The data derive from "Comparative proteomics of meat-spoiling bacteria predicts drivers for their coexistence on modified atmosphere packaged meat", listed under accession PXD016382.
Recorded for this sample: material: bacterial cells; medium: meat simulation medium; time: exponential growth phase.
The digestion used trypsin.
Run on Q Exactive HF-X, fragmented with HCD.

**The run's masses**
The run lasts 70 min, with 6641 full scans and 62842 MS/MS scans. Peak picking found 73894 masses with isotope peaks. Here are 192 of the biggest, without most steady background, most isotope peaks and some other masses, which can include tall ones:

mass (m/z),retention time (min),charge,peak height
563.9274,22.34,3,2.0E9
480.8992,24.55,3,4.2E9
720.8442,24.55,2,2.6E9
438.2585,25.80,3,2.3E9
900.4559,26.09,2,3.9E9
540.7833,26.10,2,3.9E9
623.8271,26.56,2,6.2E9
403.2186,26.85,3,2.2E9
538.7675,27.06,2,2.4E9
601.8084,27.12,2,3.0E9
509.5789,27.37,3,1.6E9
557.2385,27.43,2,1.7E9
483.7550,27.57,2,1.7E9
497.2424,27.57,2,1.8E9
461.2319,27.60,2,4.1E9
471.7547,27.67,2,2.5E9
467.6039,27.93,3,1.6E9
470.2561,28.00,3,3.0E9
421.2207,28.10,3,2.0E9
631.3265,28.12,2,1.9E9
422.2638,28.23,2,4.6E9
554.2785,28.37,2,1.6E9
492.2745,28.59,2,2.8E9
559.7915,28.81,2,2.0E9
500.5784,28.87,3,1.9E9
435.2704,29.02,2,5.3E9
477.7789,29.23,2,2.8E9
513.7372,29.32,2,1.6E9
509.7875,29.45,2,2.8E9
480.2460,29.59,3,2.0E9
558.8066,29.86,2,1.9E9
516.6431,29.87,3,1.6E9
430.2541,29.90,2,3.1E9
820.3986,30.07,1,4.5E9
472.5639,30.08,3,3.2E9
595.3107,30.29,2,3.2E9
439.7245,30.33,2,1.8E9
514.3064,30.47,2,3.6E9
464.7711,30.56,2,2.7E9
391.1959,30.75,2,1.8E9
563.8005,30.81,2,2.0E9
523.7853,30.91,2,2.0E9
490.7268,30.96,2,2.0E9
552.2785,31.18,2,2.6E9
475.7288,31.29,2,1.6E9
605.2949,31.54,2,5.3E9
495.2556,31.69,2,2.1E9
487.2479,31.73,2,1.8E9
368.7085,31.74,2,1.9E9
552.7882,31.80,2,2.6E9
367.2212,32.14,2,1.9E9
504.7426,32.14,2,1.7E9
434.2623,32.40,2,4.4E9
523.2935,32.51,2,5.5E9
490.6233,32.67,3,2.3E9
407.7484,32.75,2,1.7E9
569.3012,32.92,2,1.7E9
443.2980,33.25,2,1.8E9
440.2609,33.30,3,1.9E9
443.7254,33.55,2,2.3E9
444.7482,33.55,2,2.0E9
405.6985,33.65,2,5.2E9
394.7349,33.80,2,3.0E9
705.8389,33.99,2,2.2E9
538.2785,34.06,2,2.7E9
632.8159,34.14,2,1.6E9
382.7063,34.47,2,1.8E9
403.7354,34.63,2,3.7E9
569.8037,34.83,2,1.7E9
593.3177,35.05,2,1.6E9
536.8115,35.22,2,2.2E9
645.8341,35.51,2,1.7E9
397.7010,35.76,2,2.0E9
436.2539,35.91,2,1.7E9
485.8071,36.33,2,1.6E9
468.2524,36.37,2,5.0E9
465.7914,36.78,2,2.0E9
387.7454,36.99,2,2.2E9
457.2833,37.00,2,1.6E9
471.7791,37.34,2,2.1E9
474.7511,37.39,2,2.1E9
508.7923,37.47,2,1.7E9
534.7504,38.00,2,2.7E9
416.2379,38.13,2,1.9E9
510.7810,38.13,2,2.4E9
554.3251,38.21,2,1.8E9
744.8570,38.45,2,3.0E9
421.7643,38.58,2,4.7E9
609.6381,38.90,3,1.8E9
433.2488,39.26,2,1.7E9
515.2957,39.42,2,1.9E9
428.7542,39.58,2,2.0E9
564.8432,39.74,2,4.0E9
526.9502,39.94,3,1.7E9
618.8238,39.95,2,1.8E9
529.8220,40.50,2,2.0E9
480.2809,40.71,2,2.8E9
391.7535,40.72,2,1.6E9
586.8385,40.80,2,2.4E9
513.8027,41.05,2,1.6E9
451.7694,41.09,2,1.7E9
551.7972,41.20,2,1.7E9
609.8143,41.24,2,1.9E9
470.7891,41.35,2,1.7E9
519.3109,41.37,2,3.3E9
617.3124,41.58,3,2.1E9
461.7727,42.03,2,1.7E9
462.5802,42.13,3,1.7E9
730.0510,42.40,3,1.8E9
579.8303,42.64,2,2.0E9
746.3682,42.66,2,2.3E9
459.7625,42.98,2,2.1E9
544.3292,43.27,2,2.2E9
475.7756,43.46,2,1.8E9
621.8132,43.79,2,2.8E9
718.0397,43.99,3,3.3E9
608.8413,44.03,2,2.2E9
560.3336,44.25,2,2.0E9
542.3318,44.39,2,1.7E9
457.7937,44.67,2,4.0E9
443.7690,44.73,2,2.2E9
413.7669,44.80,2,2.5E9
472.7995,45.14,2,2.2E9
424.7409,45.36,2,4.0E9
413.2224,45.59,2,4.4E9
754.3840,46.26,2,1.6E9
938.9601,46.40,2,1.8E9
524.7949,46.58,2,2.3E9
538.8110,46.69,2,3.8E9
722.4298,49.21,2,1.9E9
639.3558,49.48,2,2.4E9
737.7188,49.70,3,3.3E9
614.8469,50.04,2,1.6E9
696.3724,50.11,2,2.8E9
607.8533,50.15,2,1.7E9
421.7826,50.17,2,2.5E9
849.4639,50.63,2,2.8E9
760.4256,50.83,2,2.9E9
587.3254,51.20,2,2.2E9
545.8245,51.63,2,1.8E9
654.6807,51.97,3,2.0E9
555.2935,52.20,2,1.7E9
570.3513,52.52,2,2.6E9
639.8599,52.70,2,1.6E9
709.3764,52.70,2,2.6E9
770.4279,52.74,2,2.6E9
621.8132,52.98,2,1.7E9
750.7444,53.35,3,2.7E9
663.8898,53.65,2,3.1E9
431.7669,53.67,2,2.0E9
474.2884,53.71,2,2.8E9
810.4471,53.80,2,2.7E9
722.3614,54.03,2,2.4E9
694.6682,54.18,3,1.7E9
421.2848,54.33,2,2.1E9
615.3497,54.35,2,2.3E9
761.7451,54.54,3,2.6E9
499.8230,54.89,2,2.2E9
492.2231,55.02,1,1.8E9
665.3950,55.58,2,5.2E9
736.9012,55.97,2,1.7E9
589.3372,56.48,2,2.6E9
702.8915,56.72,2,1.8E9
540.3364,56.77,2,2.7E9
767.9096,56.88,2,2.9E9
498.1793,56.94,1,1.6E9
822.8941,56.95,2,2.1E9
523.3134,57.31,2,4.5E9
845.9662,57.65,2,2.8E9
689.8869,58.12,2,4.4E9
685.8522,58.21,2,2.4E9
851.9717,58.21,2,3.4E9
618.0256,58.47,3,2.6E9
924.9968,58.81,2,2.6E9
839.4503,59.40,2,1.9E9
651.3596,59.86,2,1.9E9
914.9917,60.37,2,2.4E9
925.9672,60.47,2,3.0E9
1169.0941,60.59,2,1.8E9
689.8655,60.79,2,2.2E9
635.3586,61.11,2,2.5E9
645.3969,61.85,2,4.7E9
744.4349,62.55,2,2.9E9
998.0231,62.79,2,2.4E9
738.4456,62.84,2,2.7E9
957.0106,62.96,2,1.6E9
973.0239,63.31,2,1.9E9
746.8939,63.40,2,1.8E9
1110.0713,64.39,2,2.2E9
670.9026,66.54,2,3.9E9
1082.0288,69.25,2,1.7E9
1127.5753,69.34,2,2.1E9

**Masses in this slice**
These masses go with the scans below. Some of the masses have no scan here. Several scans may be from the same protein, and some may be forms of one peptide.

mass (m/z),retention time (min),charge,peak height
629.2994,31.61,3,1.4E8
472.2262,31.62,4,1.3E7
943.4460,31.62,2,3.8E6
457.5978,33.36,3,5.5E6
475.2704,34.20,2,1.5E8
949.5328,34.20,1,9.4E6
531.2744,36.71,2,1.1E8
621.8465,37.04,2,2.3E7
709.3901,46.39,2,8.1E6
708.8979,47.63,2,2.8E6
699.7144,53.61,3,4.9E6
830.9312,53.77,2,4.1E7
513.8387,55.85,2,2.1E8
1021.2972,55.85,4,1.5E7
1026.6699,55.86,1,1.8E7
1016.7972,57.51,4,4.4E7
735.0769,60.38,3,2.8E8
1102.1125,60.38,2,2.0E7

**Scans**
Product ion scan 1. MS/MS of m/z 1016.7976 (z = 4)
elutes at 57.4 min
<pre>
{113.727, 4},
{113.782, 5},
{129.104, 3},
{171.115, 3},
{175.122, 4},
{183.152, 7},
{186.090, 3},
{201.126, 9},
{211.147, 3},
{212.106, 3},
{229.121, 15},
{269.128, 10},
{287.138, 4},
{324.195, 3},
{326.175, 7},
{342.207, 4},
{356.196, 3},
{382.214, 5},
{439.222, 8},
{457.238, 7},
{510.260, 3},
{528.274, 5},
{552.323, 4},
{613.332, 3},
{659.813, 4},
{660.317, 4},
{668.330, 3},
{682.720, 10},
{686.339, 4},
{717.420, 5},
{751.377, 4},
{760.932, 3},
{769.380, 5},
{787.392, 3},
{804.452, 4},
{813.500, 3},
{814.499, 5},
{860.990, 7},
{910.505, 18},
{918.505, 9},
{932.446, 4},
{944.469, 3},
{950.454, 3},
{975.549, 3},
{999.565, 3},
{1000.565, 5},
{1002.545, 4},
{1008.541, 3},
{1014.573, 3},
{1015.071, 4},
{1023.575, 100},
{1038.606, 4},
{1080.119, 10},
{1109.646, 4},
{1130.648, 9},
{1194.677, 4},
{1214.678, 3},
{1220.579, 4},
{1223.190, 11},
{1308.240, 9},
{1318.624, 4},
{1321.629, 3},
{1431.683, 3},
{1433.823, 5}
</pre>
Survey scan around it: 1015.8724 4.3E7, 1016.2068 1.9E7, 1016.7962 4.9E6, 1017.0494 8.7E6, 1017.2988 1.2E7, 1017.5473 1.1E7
First choice: EVLDAGTTYGNQSIGLGQTIPIDLSSPNIAKPISMGHLR
Match confidence: 99%
Protein: Arginine--tRNA ligase (argS, A0AAW9K761)
Annotation: 171.115 internal-IG; 175.122 y1; 183.152 internal-IP-CO; 186.090 internal-GQ; 201.126 a2; 211.147 internal-IP; 212.106 internal-PN; 229.121 b2; 269.128 internal-GQT-H2O; 287.138 internal-GQT; 324.195 b3-H2O; 326.175 internal-PID; 342.207 b3; 356.196 internal-GLGQ; 439.222 b4-H2O; 457.238 b4; 510.260 b5-H2O; 528.274 b5; 613.332 y5; 668.330 b7-H2O; 682.720 y19^3+; 686.339 b7; 717.420 y13^2+; 760.932 y14^2+; 769.380 b8-H2O; 787.392 b8; 804.452 y15^2+; 860.990 y16^2+; 910.505 y8; 918.505 y17^2+; 932.446 b9-H2O; 950.454 b9; 1014.573 y19-H2O^2+; 1015.071 y19-NH3^2+; 1023.575 y19^2+; 1038.606 y9; 1080.119 y20^2+; 1109.646 y10; 1130.648 y21^2+; 1194.677 y22^2+; 1214.678 y23-NH3^2+; 1223.190 y23^2+; 1308.240 y25^2+; 1431.683 b14-H2O; 1433.823 y13

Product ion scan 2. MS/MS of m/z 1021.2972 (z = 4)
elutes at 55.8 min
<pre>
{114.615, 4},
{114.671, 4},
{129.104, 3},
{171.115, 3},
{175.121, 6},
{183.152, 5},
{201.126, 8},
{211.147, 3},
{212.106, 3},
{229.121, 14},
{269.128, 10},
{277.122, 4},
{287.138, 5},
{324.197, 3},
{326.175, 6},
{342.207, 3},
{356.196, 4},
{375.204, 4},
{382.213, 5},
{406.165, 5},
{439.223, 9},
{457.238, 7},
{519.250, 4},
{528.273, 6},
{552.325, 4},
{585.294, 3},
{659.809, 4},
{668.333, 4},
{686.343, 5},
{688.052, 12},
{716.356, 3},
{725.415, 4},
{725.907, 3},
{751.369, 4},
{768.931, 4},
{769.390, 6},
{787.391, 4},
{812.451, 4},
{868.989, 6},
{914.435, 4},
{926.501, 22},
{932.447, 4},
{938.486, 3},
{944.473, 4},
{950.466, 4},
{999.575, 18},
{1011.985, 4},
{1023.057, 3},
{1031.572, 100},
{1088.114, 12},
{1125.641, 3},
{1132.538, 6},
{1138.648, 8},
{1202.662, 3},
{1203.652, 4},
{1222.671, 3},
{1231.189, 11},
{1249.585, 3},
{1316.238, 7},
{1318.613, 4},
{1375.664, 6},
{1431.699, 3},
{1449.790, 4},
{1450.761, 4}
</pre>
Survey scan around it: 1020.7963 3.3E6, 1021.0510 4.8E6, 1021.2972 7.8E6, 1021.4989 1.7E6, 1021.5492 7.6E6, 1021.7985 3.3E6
First choice: EVLDAGTTYGNQSIGLGQTIPIDLSSPNIAKPISM[+15.9949]GHLR as its M+2 isotope
Match confidence: 98%
Protein: Arginine--tRNA ligase (argS, A0AAW9K761)
Annotation: 171.115 internal-IG; 175.121 y1; 183.152 internal-IP-CO; 201.126 a2; 211.147 internal-IP; 212.106 internal-PN; 229.121 b2; 269.128 internal-GQT-H2O; 287.138 internal-GQT; 324.197 b3-H2O; 326.175 internal-PID; 342.207 b3; 356.196 internal-GLGQ; 439.223 b4-H2O; 457.238 b4; 528.273 b5; 585.294 b6; 668.333 b7-H2O; 686.343 b7; 688.052 y19^3+; 716.356 y6; 725.415 y13^2+; 768.931 y14^2+; 769.390 b8-H2O; 787.391 b8; 812.451 y15^2+; 868.989 y16^2+; 926.501 y8; 932.447 b9-H2O; 950.466 b9; 999.575 y19-CH4SO^2+; 1023.057 y19-NH3^2+; 1031.572 y19^2+; 1088.114 y20^2+; 1125.641 y10; 1138.648 y21^2+; 1202.662 y22^2+; 1222.671 y23-NH3^2+; 1231.189 y23^2+; 1249.585 b12; 1316.238 y25^2+; 1318.613 b13-H2O; 1431.699 b14-H2O

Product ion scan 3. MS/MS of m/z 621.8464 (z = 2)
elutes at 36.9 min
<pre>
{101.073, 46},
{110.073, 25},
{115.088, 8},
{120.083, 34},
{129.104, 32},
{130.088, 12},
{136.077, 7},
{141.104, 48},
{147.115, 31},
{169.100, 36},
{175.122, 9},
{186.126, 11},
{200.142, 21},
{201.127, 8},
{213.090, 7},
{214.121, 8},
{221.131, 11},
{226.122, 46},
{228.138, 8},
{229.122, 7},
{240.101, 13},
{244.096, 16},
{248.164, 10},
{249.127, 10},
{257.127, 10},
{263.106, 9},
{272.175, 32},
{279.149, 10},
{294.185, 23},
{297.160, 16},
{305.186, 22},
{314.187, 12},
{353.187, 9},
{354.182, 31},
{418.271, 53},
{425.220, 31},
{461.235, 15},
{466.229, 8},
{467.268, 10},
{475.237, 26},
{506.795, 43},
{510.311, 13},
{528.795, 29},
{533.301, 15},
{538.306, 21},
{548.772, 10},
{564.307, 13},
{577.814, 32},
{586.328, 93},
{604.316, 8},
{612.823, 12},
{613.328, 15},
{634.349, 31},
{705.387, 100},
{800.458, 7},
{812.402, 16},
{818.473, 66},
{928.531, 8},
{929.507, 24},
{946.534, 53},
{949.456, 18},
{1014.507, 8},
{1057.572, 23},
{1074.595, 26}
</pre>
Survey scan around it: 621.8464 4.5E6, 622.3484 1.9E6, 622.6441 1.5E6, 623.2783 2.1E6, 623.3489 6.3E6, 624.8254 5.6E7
First choice: APQQIATDLGTK
Match confidence: 99%
Protein: Arginine--tRNA ligase (argS, A0AAW9K761)
Annotation: 101.073 immonium Q; 129.104 y1-H2O; 130.088 y1-NH3; 141.104 a2; 147.115 y1; 169.100 b2; 201.127 internal-DL-CO; 226.122 internal-PQ; 229.122 internal-DL; 248.164 y2; 257.127 internal-QQ; 279.149 b3-H2O; 297.160 b3; 305.186 y3; 354.182 internal-PQQ; 418.271 y4; 425.220 b4; 467.268 internal-PQQI; 510.311 a5; 528.795 y10-H2O^2+; 533.301 y5; 538.306 b5; 577.814 y11-NH3^2+; 586.328 y11^2+; 613.328 prec-NH3^2+; 634.349 y6; 705.387 y7; 800.458 y8-H2O; 818.473 y8; 928.531 y9-H2O; 929.507 y9-NH3; 946.534 y9; 1057.572 y10-NH3; 1074.595 y10

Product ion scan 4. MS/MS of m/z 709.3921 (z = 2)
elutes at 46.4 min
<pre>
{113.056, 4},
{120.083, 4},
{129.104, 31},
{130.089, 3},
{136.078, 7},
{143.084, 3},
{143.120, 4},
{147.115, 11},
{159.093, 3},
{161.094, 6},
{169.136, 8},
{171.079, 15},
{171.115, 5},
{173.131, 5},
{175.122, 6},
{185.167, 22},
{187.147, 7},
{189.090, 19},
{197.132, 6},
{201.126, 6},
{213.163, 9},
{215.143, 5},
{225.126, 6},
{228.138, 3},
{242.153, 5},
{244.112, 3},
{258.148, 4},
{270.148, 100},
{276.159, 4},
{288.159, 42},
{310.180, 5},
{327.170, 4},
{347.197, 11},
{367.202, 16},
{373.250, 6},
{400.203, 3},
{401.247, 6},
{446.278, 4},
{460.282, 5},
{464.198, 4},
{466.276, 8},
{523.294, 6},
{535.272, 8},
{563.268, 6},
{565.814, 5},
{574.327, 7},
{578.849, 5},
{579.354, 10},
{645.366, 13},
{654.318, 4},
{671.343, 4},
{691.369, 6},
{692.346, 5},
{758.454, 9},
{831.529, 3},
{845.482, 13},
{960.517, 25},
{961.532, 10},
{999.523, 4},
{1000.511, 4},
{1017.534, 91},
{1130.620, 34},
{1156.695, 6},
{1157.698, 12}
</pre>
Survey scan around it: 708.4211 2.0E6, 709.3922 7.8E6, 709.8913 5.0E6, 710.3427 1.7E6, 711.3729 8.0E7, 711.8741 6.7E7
First choice: STVIGN[+0.9840]SIANIAEK
Match confidence: 99%
Protein: Arginine--tRNA ligase (argS, A0AAW9K761)
Annotation: 129.104 y1-H2O; 130.089 y1-NH3; 143.120 internal-IG-CO; 147.115 y1; 161.094 a2; 171.079 b2-H2O; 171.115 internal-IG; 173.131 internal-TV-CO; 185.167 internal-VI-CO; 189.090 b2; 201.126 internal-TV; 213.163 internal-VI; 228.138 internal-NI; 258.148 y2-H2O; 270.148 b3-H2O; 276.159 y2; 288.159 b3; 347.197 y3; 373.250 a4; 401.247 b4; 460.282 y4; 565.814 y11^2+; 574.327 y5; 645.366 y6; 758.454 y7; 845.482 y8; 960.517 y9; 999.523 y10-H2O; 1000.511 y10-NH3; 1017.534 y10; 1130.620 y11

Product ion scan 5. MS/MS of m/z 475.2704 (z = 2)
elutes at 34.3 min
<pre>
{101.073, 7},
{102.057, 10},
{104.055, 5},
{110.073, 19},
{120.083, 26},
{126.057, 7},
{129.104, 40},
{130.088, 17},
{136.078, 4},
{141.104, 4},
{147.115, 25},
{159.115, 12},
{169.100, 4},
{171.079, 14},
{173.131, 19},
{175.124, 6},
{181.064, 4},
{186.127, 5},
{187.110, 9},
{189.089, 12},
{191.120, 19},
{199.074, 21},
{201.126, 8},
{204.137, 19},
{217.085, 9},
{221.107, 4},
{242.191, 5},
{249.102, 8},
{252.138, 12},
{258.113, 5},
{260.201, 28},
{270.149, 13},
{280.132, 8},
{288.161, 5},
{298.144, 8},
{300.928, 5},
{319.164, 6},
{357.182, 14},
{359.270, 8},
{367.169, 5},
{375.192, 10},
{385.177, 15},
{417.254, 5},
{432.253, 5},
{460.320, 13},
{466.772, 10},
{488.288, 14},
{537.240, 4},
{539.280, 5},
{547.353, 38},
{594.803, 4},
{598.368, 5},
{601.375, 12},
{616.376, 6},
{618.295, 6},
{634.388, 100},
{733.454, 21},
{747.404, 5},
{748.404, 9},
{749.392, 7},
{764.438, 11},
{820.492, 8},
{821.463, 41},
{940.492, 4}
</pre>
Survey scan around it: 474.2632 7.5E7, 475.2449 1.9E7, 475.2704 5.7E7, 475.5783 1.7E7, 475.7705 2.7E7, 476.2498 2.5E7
First choice: ESVSSTVLK
Match confidence: 99%
Protein: Arginine--tRNA ligase (argS, A0AAW9K761)
Annotation: 102.057 a1; 129.104 y1-H2O; 130.088 y1-NH3; 147.115 y1; 159.115 internal-SV-CO; 169.100 internal-SV-H2O; 173.131 internal-TV-CO; 187.110 internal-SV; 189.089 a2; 199.074 b2-H2O; 201.126 internal-TV; 217.085 b2; 242.191 y2-H2O; 260.201 y2; 288.161 a3; 298.144 b3-H2O; 359.270 y3; 375.192 internal-VSST; 385.177 b4-H2O; 460.320 y4; 547.353 y5; 616.376 y6-H2O; 634.388 y6; 733.454 y7; 820.492 y8
Likely co-fragmented peptide: KGYLAIER (2+), giving 186.127 b2; 417.254 y3; 488.288 y4; 601.375 y5; 764.438 y6; 821.463 y7

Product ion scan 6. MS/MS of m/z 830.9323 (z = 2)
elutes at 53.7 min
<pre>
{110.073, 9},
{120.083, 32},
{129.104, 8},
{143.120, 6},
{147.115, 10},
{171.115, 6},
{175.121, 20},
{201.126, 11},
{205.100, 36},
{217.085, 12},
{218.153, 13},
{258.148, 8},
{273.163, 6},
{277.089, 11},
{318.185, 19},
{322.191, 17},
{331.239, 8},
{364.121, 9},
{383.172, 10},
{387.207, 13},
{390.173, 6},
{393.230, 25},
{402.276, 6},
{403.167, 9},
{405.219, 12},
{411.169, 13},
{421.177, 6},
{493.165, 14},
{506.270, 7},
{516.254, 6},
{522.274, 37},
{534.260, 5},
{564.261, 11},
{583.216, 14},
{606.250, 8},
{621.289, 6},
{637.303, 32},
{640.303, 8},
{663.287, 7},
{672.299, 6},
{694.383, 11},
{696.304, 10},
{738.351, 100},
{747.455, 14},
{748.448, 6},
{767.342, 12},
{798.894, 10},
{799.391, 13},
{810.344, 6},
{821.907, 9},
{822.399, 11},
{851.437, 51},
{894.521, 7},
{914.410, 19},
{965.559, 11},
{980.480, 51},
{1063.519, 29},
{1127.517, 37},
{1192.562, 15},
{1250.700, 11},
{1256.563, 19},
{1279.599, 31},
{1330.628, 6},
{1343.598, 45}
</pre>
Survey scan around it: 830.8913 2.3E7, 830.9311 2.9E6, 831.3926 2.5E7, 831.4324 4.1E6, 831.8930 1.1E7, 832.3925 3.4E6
First choice: SADHGDIAFPTFALAK
Match confidence: 99%
Protein: Arginine--tRNA ligase (argS, A0AAW9K761)
Annotation: 110.073 immonium H; 120.083 immonium F; 129.104 y1-H2O; 147.115 y1; 201.126 y2-NH3; 218.153 y2; 331.239 y3; 383.172 a4; 402.276 y4; 411.169 b4; 583.216 b6; 621.289 b12-H2O^2+; 694.383 y13^2+; 696.304 b7; 747.455 y7; 767.342 b8; 894.521 y8; 914.410 b9; 965.559 y9; 1250.700 y12; 1330.628 b13
Likely co-fragmented peptide: FGISEM[+15.9949]EITDEAFR (2+), giving 175.121 y1; 205.100 b2; 318.185 b3; 322.191 y2; 393.230 y3; 405.219 b4; 522.274 y4; 534.260 b5; 637.303 y5; 738.351 y6; 810.344 b7; 851.437 y7; 980.480 y8; 1127.517 y9; 1256.563 y10; 1343.598 y11

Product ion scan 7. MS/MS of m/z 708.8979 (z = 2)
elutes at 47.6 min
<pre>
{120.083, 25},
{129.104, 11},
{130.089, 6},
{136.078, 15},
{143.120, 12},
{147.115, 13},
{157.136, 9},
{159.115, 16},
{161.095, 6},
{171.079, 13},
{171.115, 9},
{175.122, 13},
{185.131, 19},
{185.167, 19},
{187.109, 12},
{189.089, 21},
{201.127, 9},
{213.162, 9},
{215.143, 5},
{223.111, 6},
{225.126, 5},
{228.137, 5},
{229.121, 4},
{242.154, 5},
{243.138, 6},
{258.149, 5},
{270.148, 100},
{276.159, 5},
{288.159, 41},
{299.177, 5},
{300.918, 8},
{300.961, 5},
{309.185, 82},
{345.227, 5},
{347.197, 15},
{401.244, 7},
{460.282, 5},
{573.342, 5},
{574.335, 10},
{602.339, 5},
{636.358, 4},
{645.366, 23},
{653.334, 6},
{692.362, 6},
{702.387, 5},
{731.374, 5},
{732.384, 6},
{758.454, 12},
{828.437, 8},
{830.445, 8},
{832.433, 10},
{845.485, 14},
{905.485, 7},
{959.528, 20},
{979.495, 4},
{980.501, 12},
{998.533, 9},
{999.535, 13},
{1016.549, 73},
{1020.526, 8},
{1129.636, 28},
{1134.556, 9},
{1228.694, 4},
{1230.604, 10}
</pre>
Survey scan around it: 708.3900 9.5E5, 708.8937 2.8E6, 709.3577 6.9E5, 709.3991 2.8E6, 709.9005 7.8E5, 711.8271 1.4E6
Against scan 4, the neutral mass is about 0.99 Da lighter. The peaks in common include scan 4's b4, y1, y2, y3, y4, y6, y7 and y8. Shifted by that mass: that scan's y9 to 959.528, y10 to 1016.549, y11 to 1129.636.
First choice: STVIGNSIANIAEK
Match confidence: 99%
Protein: Arginine--tRNA ligase (argS, A0AAW9K761)
Annotation: 129.104 y1-H2O; 130.089 y1-NH3; 143.120 internal-IG-CO; 147.115 y1; 157.136 internal-IA-CO; 161.095 a2; 171.079 b2-H2O; 171.115 internal-IG; 185.131 internal-IA; 185.167 internal-VI-CO; 189.089 b2; 201.127 internal-TV; 213.162 internal-VI; 228.137 internal-NI; 258.149 y2-H2O; 270.148 b3-H2O; 276.159 y2; 288.159 b3; 299.177 internal-IAN; 347.197 y3; 401.244 b4; 460.282 y4; 645.366 y6; 758.454 y7; 845.485 y8; 959.528 y9; 998.533 y10-H2O; 1016.549 y10; 1129.636 y11
Likely co-fragmented peptide: ASGHPNIAFGAGNVQEEVGLR (3+), giving 175.122 y1; 345.227 y3; 573.342 y5; 702.387 y6; 830.445 y7

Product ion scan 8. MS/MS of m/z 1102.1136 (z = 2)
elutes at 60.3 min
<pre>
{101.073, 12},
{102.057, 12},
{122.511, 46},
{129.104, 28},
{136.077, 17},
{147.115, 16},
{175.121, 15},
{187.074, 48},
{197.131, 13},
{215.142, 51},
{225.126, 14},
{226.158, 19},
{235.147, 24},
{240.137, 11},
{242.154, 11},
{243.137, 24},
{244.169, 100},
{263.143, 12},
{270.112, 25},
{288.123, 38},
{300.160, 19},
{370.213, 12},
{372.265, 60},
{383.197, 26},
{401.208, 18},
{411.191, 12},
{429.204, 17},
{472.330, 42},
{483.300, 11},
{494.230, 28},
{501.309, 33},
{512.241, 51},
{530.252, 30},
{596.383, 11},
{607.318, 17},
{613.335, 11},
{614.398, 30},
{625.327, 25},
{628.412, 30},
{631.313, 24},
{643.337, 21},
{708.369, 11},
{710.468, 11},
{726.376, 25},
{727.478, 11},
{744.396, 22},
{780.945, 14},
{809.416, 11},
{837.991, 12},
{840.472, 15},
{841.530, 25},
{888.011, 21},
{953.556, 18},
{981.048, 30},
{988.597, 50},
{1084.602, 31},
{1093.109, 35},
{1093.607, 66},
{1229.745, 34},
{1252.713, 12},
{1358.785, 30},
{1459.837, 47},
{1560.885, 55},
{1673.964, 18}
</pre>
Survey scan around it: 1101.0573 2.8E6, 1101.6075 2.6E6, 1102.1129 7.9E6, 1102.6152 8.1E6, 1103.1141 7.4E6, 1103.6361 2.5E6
First choice: EIGETLTTEQIFNLLEKPK
Match confidence: 99%
Protein: Arginine--tRNA ligase (argS, A0AAW9K761)
Annotation: 101.073 immonium Q; 102.057 a1; 129.104 y1-H2O; 147.115 y1; 187.074 internal-GE; 215.142 a2; 225.126 b2-H2O; 226.158 y2-H2O; 242.154 internal-QI; 243.137 b2; 244.169 y2; 270.112 internal-GET-H2O; 288.123 internal-GET; 300.160 b3; 372.265 y3; 401.208 a4; 411.191 b4-H2O; 429.204 b4; 483.300 y4-H2O; 501.309 y4; 512.241 b5-H2O; 530.252 b5; 596.383 y5-H2O; 614.398 y5; 625.327 b6-H2O; 643.337 b6; 726.376 b7-H2O; 727.478 y6; 780.945 y13^2+; 841.530 y7; 888.011 y15^2+; 981.048 y17^2+; 988.597 y8; 1093.109 prec-H2O^2+; 1093.607 prec-NH3^2+; 1229.745 y10; 1358.785 y11; 1459.837 y12; 1560.885 y13; 1673.964 y14

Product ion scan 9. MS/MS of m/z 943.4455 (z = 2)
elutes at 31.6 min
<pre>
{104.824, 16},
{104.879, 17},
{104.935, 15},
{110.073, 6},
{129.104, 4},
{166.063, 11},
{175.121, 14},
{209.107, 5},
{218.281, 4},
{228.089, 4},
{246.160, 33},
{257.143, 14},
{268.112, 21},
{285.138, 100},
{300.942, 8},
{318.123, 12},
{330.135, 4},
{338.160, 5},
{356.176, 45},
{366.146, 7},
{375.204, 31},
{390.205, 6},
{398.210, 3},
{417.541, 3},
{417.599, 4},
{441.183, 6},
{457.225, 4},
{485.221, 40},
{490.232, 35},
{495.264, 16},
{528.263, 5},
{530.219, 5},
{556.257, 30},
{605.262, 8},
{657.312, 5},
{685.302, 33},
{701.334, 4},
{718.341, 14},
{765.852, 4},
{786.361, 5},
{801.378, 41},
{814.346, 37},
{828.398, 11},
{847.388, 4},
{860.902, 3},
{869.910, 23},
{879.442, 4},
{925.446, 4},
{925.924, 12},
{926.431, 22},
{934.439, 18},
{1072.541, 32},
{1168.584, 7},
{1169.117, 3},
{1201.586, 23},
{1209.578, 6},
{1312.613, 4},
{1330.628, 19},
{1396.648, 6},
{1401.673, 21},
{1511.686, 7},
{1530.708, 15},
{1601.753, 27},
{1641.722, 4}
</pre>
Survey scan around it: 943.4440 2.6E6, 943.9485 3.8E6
First choice: FHAEAEEKPELDDEAR
Match confidence: 99%
Protein: Arginine--tRNA ligase (argS, A0AAW9K761)
Annotation: 110.073 immonium H; 175.121 y1; 209.107 internal-HA; 246.160 y2; 257.143 a2; 285.138 b2; 330.135 internal-EAE; 356.176 b3; 375.204 y3; 457.225 a4; 485.221 b4; 490.232 y4; 528.263 y9-NH3^2+; 556.257 b5; 605.262 y5; 657.312 a6; 685.302 b6; 701.334 y12^2+; 718.341 y6; 765.852 y13^2+; 801.378 y14^2+; 814.346 b7; 847.388 y7; 860.902 y15-H2O^2+; 869.910 y15^2+; 926.431 y8-H2O; 934.439 prec-H2O^2+; 1072.541 y9; 1201.586 y10; 1312.613 y11-H2O; 1330.628 y11; 1396.648 b12; 1401.673 y12; 1511.686 b13; 1530.708 y13; 1601.753 y14

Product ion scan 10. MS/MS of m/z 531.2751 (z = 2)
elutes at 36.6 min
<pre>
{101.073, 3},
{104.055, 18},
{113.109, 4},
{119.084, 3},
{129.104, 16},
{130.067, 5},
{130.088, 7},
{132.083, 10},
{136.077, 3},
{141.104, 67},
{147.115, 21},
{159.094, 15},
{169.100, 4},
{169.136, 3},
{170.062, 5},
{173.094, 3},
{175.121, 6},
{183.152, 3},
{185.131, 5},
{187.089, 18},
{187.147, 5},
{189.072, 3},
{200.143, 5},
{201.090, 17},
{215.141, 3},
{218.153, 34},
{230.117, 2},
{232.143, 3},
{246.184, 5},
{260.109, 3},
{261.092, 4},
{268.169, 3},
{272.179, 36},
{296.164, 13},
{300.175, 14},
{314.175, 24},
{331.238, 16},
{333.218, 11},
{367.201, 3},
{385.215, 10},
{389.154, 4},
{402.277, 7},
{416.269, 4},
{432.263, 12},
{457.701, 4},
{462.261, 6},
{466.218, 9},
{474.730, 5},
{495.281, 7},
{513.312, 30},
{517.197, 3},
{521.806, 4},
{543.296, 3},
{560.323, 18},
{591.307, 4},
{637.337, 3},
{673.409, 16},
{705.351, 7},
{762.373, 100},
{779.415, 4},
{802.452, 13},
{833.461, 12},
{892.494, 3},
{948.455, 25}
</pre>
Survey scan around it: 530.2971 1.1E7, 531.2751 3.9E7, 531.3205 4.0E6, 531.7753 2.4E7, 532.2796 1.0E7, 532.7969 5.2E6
First choice: LWGNEESVK
Match confidence: 99%
Protein: Arginine--tRNA ligase (argS, A0AAW9K761)
Annotation: 129.104 y1-H2O; 130.088 y1-NH3; 147.115 y1; 159.094 immonium W; 246.184 y2; 272.179 a2; 300.175 b2; 333.218 y3; 462.261 y4; 466.218 y8-NH3^2+; 474.730 y8^2+; 591.307 y5; 705.351 y6; 762.373 y7; 948.455 y8

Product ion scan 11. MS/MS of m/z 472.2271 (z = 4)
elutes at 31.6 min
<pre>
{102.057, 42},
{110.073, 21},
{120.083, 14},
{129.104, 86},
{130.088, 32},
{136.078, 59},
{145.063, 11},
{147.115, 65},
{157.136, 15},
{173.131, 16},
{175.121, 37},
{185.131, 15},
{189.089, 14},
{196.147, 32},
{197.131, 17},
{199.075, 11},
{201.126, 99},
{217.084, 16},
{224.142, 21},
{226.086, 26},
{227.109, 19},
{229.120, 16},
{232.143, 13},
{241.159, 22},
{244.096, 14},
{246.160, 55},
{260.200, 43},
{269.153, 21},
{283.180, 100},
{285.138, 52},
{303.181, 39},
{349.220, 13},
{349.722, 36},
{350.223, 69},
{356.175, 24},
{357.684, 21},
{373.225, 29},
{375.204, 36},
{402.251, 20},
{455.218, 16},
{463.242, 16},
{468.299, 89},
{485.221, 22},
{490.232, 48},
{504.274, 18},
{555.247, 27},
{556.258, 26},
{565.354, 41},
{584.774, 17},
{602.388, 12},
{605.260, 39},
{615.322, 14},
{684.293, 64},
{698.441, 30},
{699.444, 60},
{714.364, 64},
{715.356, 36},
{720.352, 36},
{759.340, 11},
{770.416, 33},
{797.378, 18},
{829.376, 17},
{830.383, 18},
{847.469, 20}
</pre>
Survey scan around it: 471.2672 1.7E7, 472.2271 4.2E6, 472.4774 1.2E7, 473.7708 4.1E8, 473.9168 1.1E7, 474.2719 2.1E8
Same neutral mass as scan 9, in a different charge state and at about the same time. Shared peaks include scan 9's b3, b4, b5, y1, y2, y3, y4 and y5.
First choice: FHAEAEEKPELDDEAR
Match confidence: 99%
Protein: Arginine--tRNA ligase (argS, A0AAW9K761)
Annotation: 102.057 immonium E; 110.073 immonium H; 120.083 immonium F; 175.121 y1; 246.160 y2; 285.138 b2; 356.175 b3; 375.204 y3; 485.221 b4; 490.232 y4; 556.258 b5; 584.774 b10^2+; 605.260 y5; 829.376 y7-H2O; 830.383 y7-H2O 13C

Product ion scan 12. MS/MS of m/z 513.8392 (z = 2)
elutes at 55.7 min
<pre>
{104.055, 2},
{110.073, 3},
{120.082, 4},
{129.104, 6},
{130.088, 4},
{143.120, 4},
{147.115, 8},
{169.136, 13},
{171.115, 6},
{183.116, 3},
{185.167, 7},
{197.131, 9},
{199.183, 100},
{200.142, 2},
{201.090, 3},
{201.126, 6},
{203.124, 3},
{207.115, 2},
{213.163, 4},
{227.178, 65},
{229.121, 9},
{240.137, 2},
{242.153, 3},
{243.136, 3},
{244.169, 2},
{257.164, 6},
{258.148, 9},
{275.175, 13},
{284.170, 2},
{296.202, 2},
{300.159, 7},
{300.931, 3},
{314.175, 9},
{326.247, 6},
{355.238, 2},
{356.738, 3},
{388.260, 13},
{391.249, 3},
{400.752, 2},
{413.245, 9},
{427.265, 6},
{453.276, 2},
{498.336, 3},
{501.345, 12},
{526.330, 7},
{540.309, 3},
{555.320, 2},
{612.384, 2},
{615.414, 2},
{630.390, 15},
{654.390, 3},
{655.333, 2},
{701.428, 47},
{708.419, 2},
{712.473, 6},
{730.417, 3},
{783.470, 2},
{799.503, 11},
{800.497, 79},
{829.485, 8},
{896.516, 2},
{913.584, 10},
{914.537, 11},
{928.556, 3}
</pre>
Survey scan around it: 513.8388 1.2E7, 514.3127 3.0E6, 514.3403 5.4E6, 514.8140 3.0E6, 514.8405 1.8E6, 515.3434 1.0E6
First choice: LLVAELLQK
Match confidence: 99%
Protein: Arginine--tRNA ligase (argS, A0AAW9K761)
Annotation: 129.104 y1-H2O; 130.088 y1-NH3; 143.120 internal-VA-CO; 147.115 y1; 171.115 internal-VA; 185.167 internal-LV-CO; 199.183 a2; 201.090 internal-AE; 213.163 internal-LV; 227.178 b2; 242.153 internal-LQ; 243.136 internal-EL; 257.164 y2-H2O; 258.148 y2-NH3; 275.175 y2; 300.159 internal-VAE; 314.175 internal-AEL; 326.247 b3; 355.238 internal-LLQ; 388.260 y3; 400.752 y7^2+; 413.245 internal-LVAE; 498.336 a5; 501.345 y4; 526.330 b5; 612.384 y5-H2O; 630.390 y5; 701.428 y6; 783.470 y7-NH3; 800.497 y7; 913.584 y8
Likely co-fragmented peptide: IDSPLELIK (2+), giving 229.121 b2; 615.414 y5; 712.473 y6; 799.503 y7; 914.537 y8

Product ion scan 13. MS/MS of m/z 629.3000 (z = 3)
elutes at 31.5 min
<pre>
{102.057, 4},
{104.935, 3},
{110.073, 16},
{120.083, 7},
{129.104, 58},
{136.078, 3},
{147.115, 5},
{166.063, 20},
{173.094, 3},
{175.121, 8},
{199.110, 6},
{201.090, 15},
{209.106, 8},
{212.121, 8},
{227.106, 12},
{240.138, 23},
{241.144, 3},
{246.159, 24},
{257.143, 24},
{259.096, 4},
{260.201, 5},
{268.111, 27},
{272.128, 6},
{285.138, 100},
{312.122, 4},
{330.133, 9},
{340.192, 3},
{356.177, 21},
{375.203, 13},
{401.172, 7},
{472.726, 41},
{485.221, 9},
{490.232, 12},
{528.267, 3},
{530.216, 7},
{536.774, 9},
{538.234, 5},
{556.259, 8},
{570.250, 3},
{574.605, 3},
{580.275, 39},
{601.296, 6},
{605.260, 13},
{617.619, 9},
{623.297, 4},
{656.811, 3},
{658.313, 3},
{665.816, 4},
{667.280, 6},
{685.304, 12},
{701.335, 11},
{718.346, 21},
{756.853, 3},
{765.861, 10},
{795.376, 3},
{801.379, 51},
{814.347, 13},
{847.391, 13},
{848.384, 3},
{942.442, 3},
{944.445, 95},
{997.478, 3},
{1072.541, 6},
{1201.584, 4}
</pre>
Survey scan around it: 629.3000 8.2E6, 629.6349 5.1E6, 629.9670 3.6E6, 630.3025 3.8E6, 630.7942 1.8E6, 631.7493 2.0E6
The same neutral mass as scan 11, at another charge and at about the same time. Shared peaks include scan 11's b3, b4, b5, y1, y2, y3, y4 and y5.
First choice: FHAEAEEKPELDDEAR
Match confidence: 99%
Protein: Arginine--tRNA ligase (argS, A0AAW9K761)
Annotation: 102.057 immonium E; 110.073 immonium H; 120.083 immonium F; 173.094 internal-AE-CO; 175.121 y1; 199.110 internal-PE-CO; 201.090 internal-AE; 209.106 internal-HA; 227.106 internal-PE; 246.159 y2; 257.143 a2; 259.096 internal-EE; 272.128 internal-AEA; 285.138 b2; 312.122 internal-EAE-H2O; 330.133 internal-EAE; 340.192 internal-PEL; 356.177 b3; 375.203 y3; 401.172 internal-AEAE; 472.726 y8^2+; 485.221 b4; 490.232 y4; 528.267 a5; 536.774 y9^2+; 556.259 b5; 570.250 internal-PELDD; 580.275 y15^3+; 601.296 y10^2+; 605.260 y5; 623.297 prec-H2O^3+; 656.811 y11-H2O^2+; 665.816 y11^2+; 685.304 b6; 701.335 y12^2+; 718.346 y6; 756.853 y13-H2O^2+; 765.861 y13^2+; 801.379 y14^2+; 814.347 b7; 847.391 y7; 942.442 b8; 944.445 y8; 1072.541 y9; 1201.584 y10

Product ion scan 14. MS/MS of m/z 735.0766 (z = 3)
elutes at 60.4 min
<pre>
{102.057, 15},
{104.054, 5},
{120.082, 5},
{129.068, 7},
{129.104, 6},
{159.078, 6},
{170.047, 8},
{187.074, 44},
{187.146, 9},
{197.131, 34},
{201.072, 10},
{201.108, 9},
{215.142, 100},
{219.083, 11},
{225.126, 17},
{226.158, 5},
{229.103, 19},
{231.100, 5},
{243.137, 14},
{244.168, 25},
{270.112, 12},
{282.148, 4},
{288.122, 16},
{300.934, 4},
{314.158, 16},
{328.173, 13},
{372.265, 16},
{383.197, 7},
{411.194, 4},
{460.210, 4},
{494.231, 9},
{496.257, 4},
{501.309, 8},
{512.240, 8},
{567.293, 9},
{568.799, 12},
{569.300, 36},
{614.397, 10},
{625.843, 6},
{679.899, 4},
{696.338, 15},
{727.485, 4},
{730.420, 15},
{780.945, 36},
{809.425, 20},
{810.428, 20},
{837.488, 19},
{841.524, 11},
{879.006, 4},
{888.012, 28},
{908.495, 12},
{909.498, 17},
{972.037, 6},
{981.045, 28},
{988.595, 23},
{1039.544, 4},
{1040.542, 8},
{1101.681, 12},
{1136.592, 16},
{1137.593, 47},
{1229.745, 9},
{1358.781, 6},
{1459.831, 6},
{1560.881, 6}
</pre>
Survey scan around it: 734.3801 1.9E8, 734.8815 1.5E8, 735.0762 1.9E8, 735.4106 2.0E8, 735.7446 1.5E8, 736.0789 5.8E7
Same neutral mass as scan 8, at another charge and at about the same time. The peaks in common include scan 8's y8, y10, y11, y12, y13, y13^2+, y15^2+ and y17^2+.
First choice: EIGETLTTEQIFNLLEKPK
Match confidence: 99%
Protein: Arginine--tRNA ligase (argS, A0AAW9K761)
Annotation: 102.057 a1; 120.082 immonium F; 129.104 y1-H2O; 159.078 internal-GE-CO; 187.074 internal-GE; 215.142 a2; 225.126 b2-H2O; 226.158 y2-H2O; 231.100 internal-ET; 243.137 b2; 244.168 y2; 270.112 internal-GET-H2O; 282.148 b3-H2O; 288.122 internal-GET; 372.265 y3; 411.194 b4-H2O; 460.210 internal-TTEQ; 501.309 y4; 512.240 b5-H2O; 614.397 y5; 679.899 y11^2+; 727.485 y6; 730.420 y12^2+; 780.945 y13^2+; 837.488 y14^2+; 841.524 y7; 879.006 y15-H2O^2+; 888.012 y15^2+; 972.037 y17-H2O^2+; 981.045 y17^2+; 988.595 y8; 1101.681 y9; 1229.745 y10; 1358.781 y11; 1459.831 y12; 1560.881 y13

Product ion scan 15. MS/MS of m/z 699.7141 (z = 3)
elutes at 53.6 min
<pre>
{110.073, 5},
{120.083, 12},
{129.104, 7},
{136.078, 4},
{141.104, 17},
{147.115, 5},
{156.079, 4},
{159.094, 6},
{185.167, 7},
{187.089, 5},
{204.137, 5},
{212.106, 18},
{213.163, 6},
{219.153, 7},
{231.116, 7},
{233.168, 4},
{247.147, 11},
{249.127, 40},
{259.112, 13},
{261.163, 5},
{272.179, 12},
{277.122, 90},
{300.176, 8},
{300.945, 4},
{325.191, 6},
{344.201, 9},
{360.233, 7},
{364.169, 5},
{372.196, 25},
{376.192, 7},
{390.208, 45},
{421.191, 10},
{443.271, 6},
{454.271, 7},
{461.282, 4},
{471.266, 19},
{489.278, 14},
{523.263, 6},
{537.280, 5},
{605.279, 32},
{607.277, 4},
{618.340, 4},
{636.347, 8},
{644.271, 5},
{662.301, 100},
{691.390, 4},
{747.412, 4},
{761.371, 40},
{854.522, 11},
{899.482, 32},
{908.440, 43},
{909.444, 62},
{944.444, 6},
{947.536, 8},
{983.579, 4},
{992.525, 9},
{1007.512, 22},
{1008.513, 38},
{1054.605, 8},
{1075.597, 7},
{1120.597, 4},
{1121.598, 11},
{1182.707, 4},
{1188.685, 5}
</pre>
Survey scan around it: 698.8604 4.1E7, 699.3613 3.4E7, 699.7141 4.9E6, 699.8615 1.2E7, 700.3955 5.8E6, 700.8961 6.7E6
Relative to scan 10, the neutral mass is about 1035.58 Da heavier. Shared peaks include scan 10's b2. Moved by the same mass, divided by the ion's charge: that scan's y1 to 1182.707 (y10 here), y8^2+ to 992.525 (y17^2+ here).
First choice: LWGNEESVKAEPINELLR
Match confidence: 90%
Protein: Arginine--tRNA ligase (argS, A0AAW9K761)
Annotation: 159.094 immonium W; 272.179 a2; 300.176 b2; 854.522 y7; 899.482 y16^2+; 992.525 y17^2+; 1054.605 y9; 1182.707 y10
Likely co-fragmented peptide: EFIVFVGPSGC[+57.0215]GK (2+), giving 147.115 y1; 204.137 y2; 277.122 b2; 364.169 y3; 390.208 b3; 421.191 y4; 489.278 b4; 605.279 y6; 636.347 b5; 662.301 y7; 761.371 y8; 908.440 y9; 1007.512 y10; 1120.597 y11

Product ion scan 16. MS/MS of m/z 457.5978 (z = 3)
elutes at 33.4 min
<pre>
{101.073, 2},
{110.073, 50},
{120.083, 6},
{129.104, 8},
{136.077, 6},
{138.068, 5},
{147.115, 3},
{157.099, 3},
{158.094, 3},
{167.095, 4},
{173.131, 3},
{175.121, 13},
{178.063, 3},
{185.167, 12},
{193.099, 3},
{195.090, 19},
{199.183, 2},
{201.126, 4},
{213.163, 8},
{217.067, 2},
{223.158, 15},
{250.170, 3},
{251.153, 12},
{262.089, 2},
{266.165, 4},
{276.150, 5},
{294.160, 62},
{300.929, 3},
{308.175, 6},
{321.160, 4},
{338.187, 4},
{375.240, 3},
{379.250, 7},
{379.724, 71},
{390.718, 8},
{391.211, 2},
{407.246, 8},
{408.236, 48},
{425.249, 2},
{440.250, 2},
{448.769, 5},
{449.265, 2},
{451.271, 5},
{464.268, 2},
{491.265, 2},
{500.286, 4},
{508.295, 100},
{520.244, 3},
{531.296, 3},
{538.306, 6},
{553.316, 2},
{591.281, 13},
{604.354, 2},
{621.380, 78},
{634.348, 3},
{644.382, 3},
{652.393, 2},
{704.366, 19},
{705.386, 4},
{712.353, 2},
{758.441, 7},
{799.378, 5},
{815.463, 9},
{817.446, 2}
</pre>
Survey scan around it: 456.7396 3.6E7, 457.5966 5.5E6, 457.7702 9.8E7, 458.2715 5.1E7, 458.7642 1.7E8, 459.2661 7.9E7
Compared with scan 3, this peptide measures about 128.09 Da heavier. Recurring here: that scan's y1, y6 and y7. Moved by the same mass: that scan's b4 to 553.316 (b5 here).
First choice: KAPQQIATDLGTK
Match confidence: 90%
Protein: Arginine--tRNA ligase (argS, A0AAW9K761)
Annotation: 101.073 immonium Q; 129.104 y1-H2O; 147.115 y1; 201.126 y4-NH3^2+; 407.246 b4-H2O; 553.316 b5; 634.348 y6; 705.386 y7
Likely co-fragmented peptide: VGHIGLYR (2+), giving 157.099 b2; 175.121 y1; 294.160 b3; 338.187 y2; 451.271 y3; 464.268 b5; 508.295 y4; 621.380 y5; 758.441 y6; 815.463 y7

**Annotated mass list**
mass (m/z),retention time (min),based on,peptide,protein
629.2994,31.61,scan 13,FHAEAEEKPELDDEAR,argS
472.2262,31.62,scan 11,FHAEAEEKPELDDEAR,argS
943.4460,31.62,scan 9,FHAEAEEKPELDDEAR,argS
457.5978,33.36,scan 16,KAPQQIATDLGTK,argS
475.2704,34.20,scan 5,ESVSSTVLK,argS
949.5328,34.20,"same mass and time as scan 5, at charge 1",ESVSSTVLK,argS
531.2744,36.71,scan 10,LWGNEESVK,argS
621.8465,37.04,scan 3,APQQIATDLGTK,argS
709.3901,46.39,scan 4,STVIGN[+0.9840]SIANIAEK,argS
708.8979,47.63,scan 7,STVIGNSIANIAEK,argS
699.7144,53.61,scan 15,LWGNEESVKAEPINELLR,argS
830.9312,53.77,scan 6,SADHGDIAFPTFALAK,argS
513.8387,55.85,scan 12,LLVAELLQK,argS
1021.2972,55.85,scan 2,EVLDAGTTYGNQSIGLGQTIPIDLSSPNIAKPISM[+15.9949]GHLR as its M+2 isotope,argS
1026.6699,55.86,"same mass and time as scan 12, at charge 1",LLVAELLQK,argS
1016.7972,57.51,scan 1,EVLDAGTTYGNQSIGLGQTIPIDLSSPNIAKPISMGHLR,argS
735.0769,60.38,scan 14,EIGETLTTEQIFNLLEKPK,argS
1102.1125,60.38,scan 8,EIGETLTTEQIFNLLEKPK,argS

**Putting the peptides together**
- Scans 1, 2, 3, 4, 5, 6, 7, 8, 9, 10, 11, 12, 13, 14, 15 and 16: 11 peptides of Arginine--tRNA ligase (argS, A0AAW9K761). These scans cover residues 5-48, 52-64, 87-148, 175-192 and 197-212 of its 563 residues.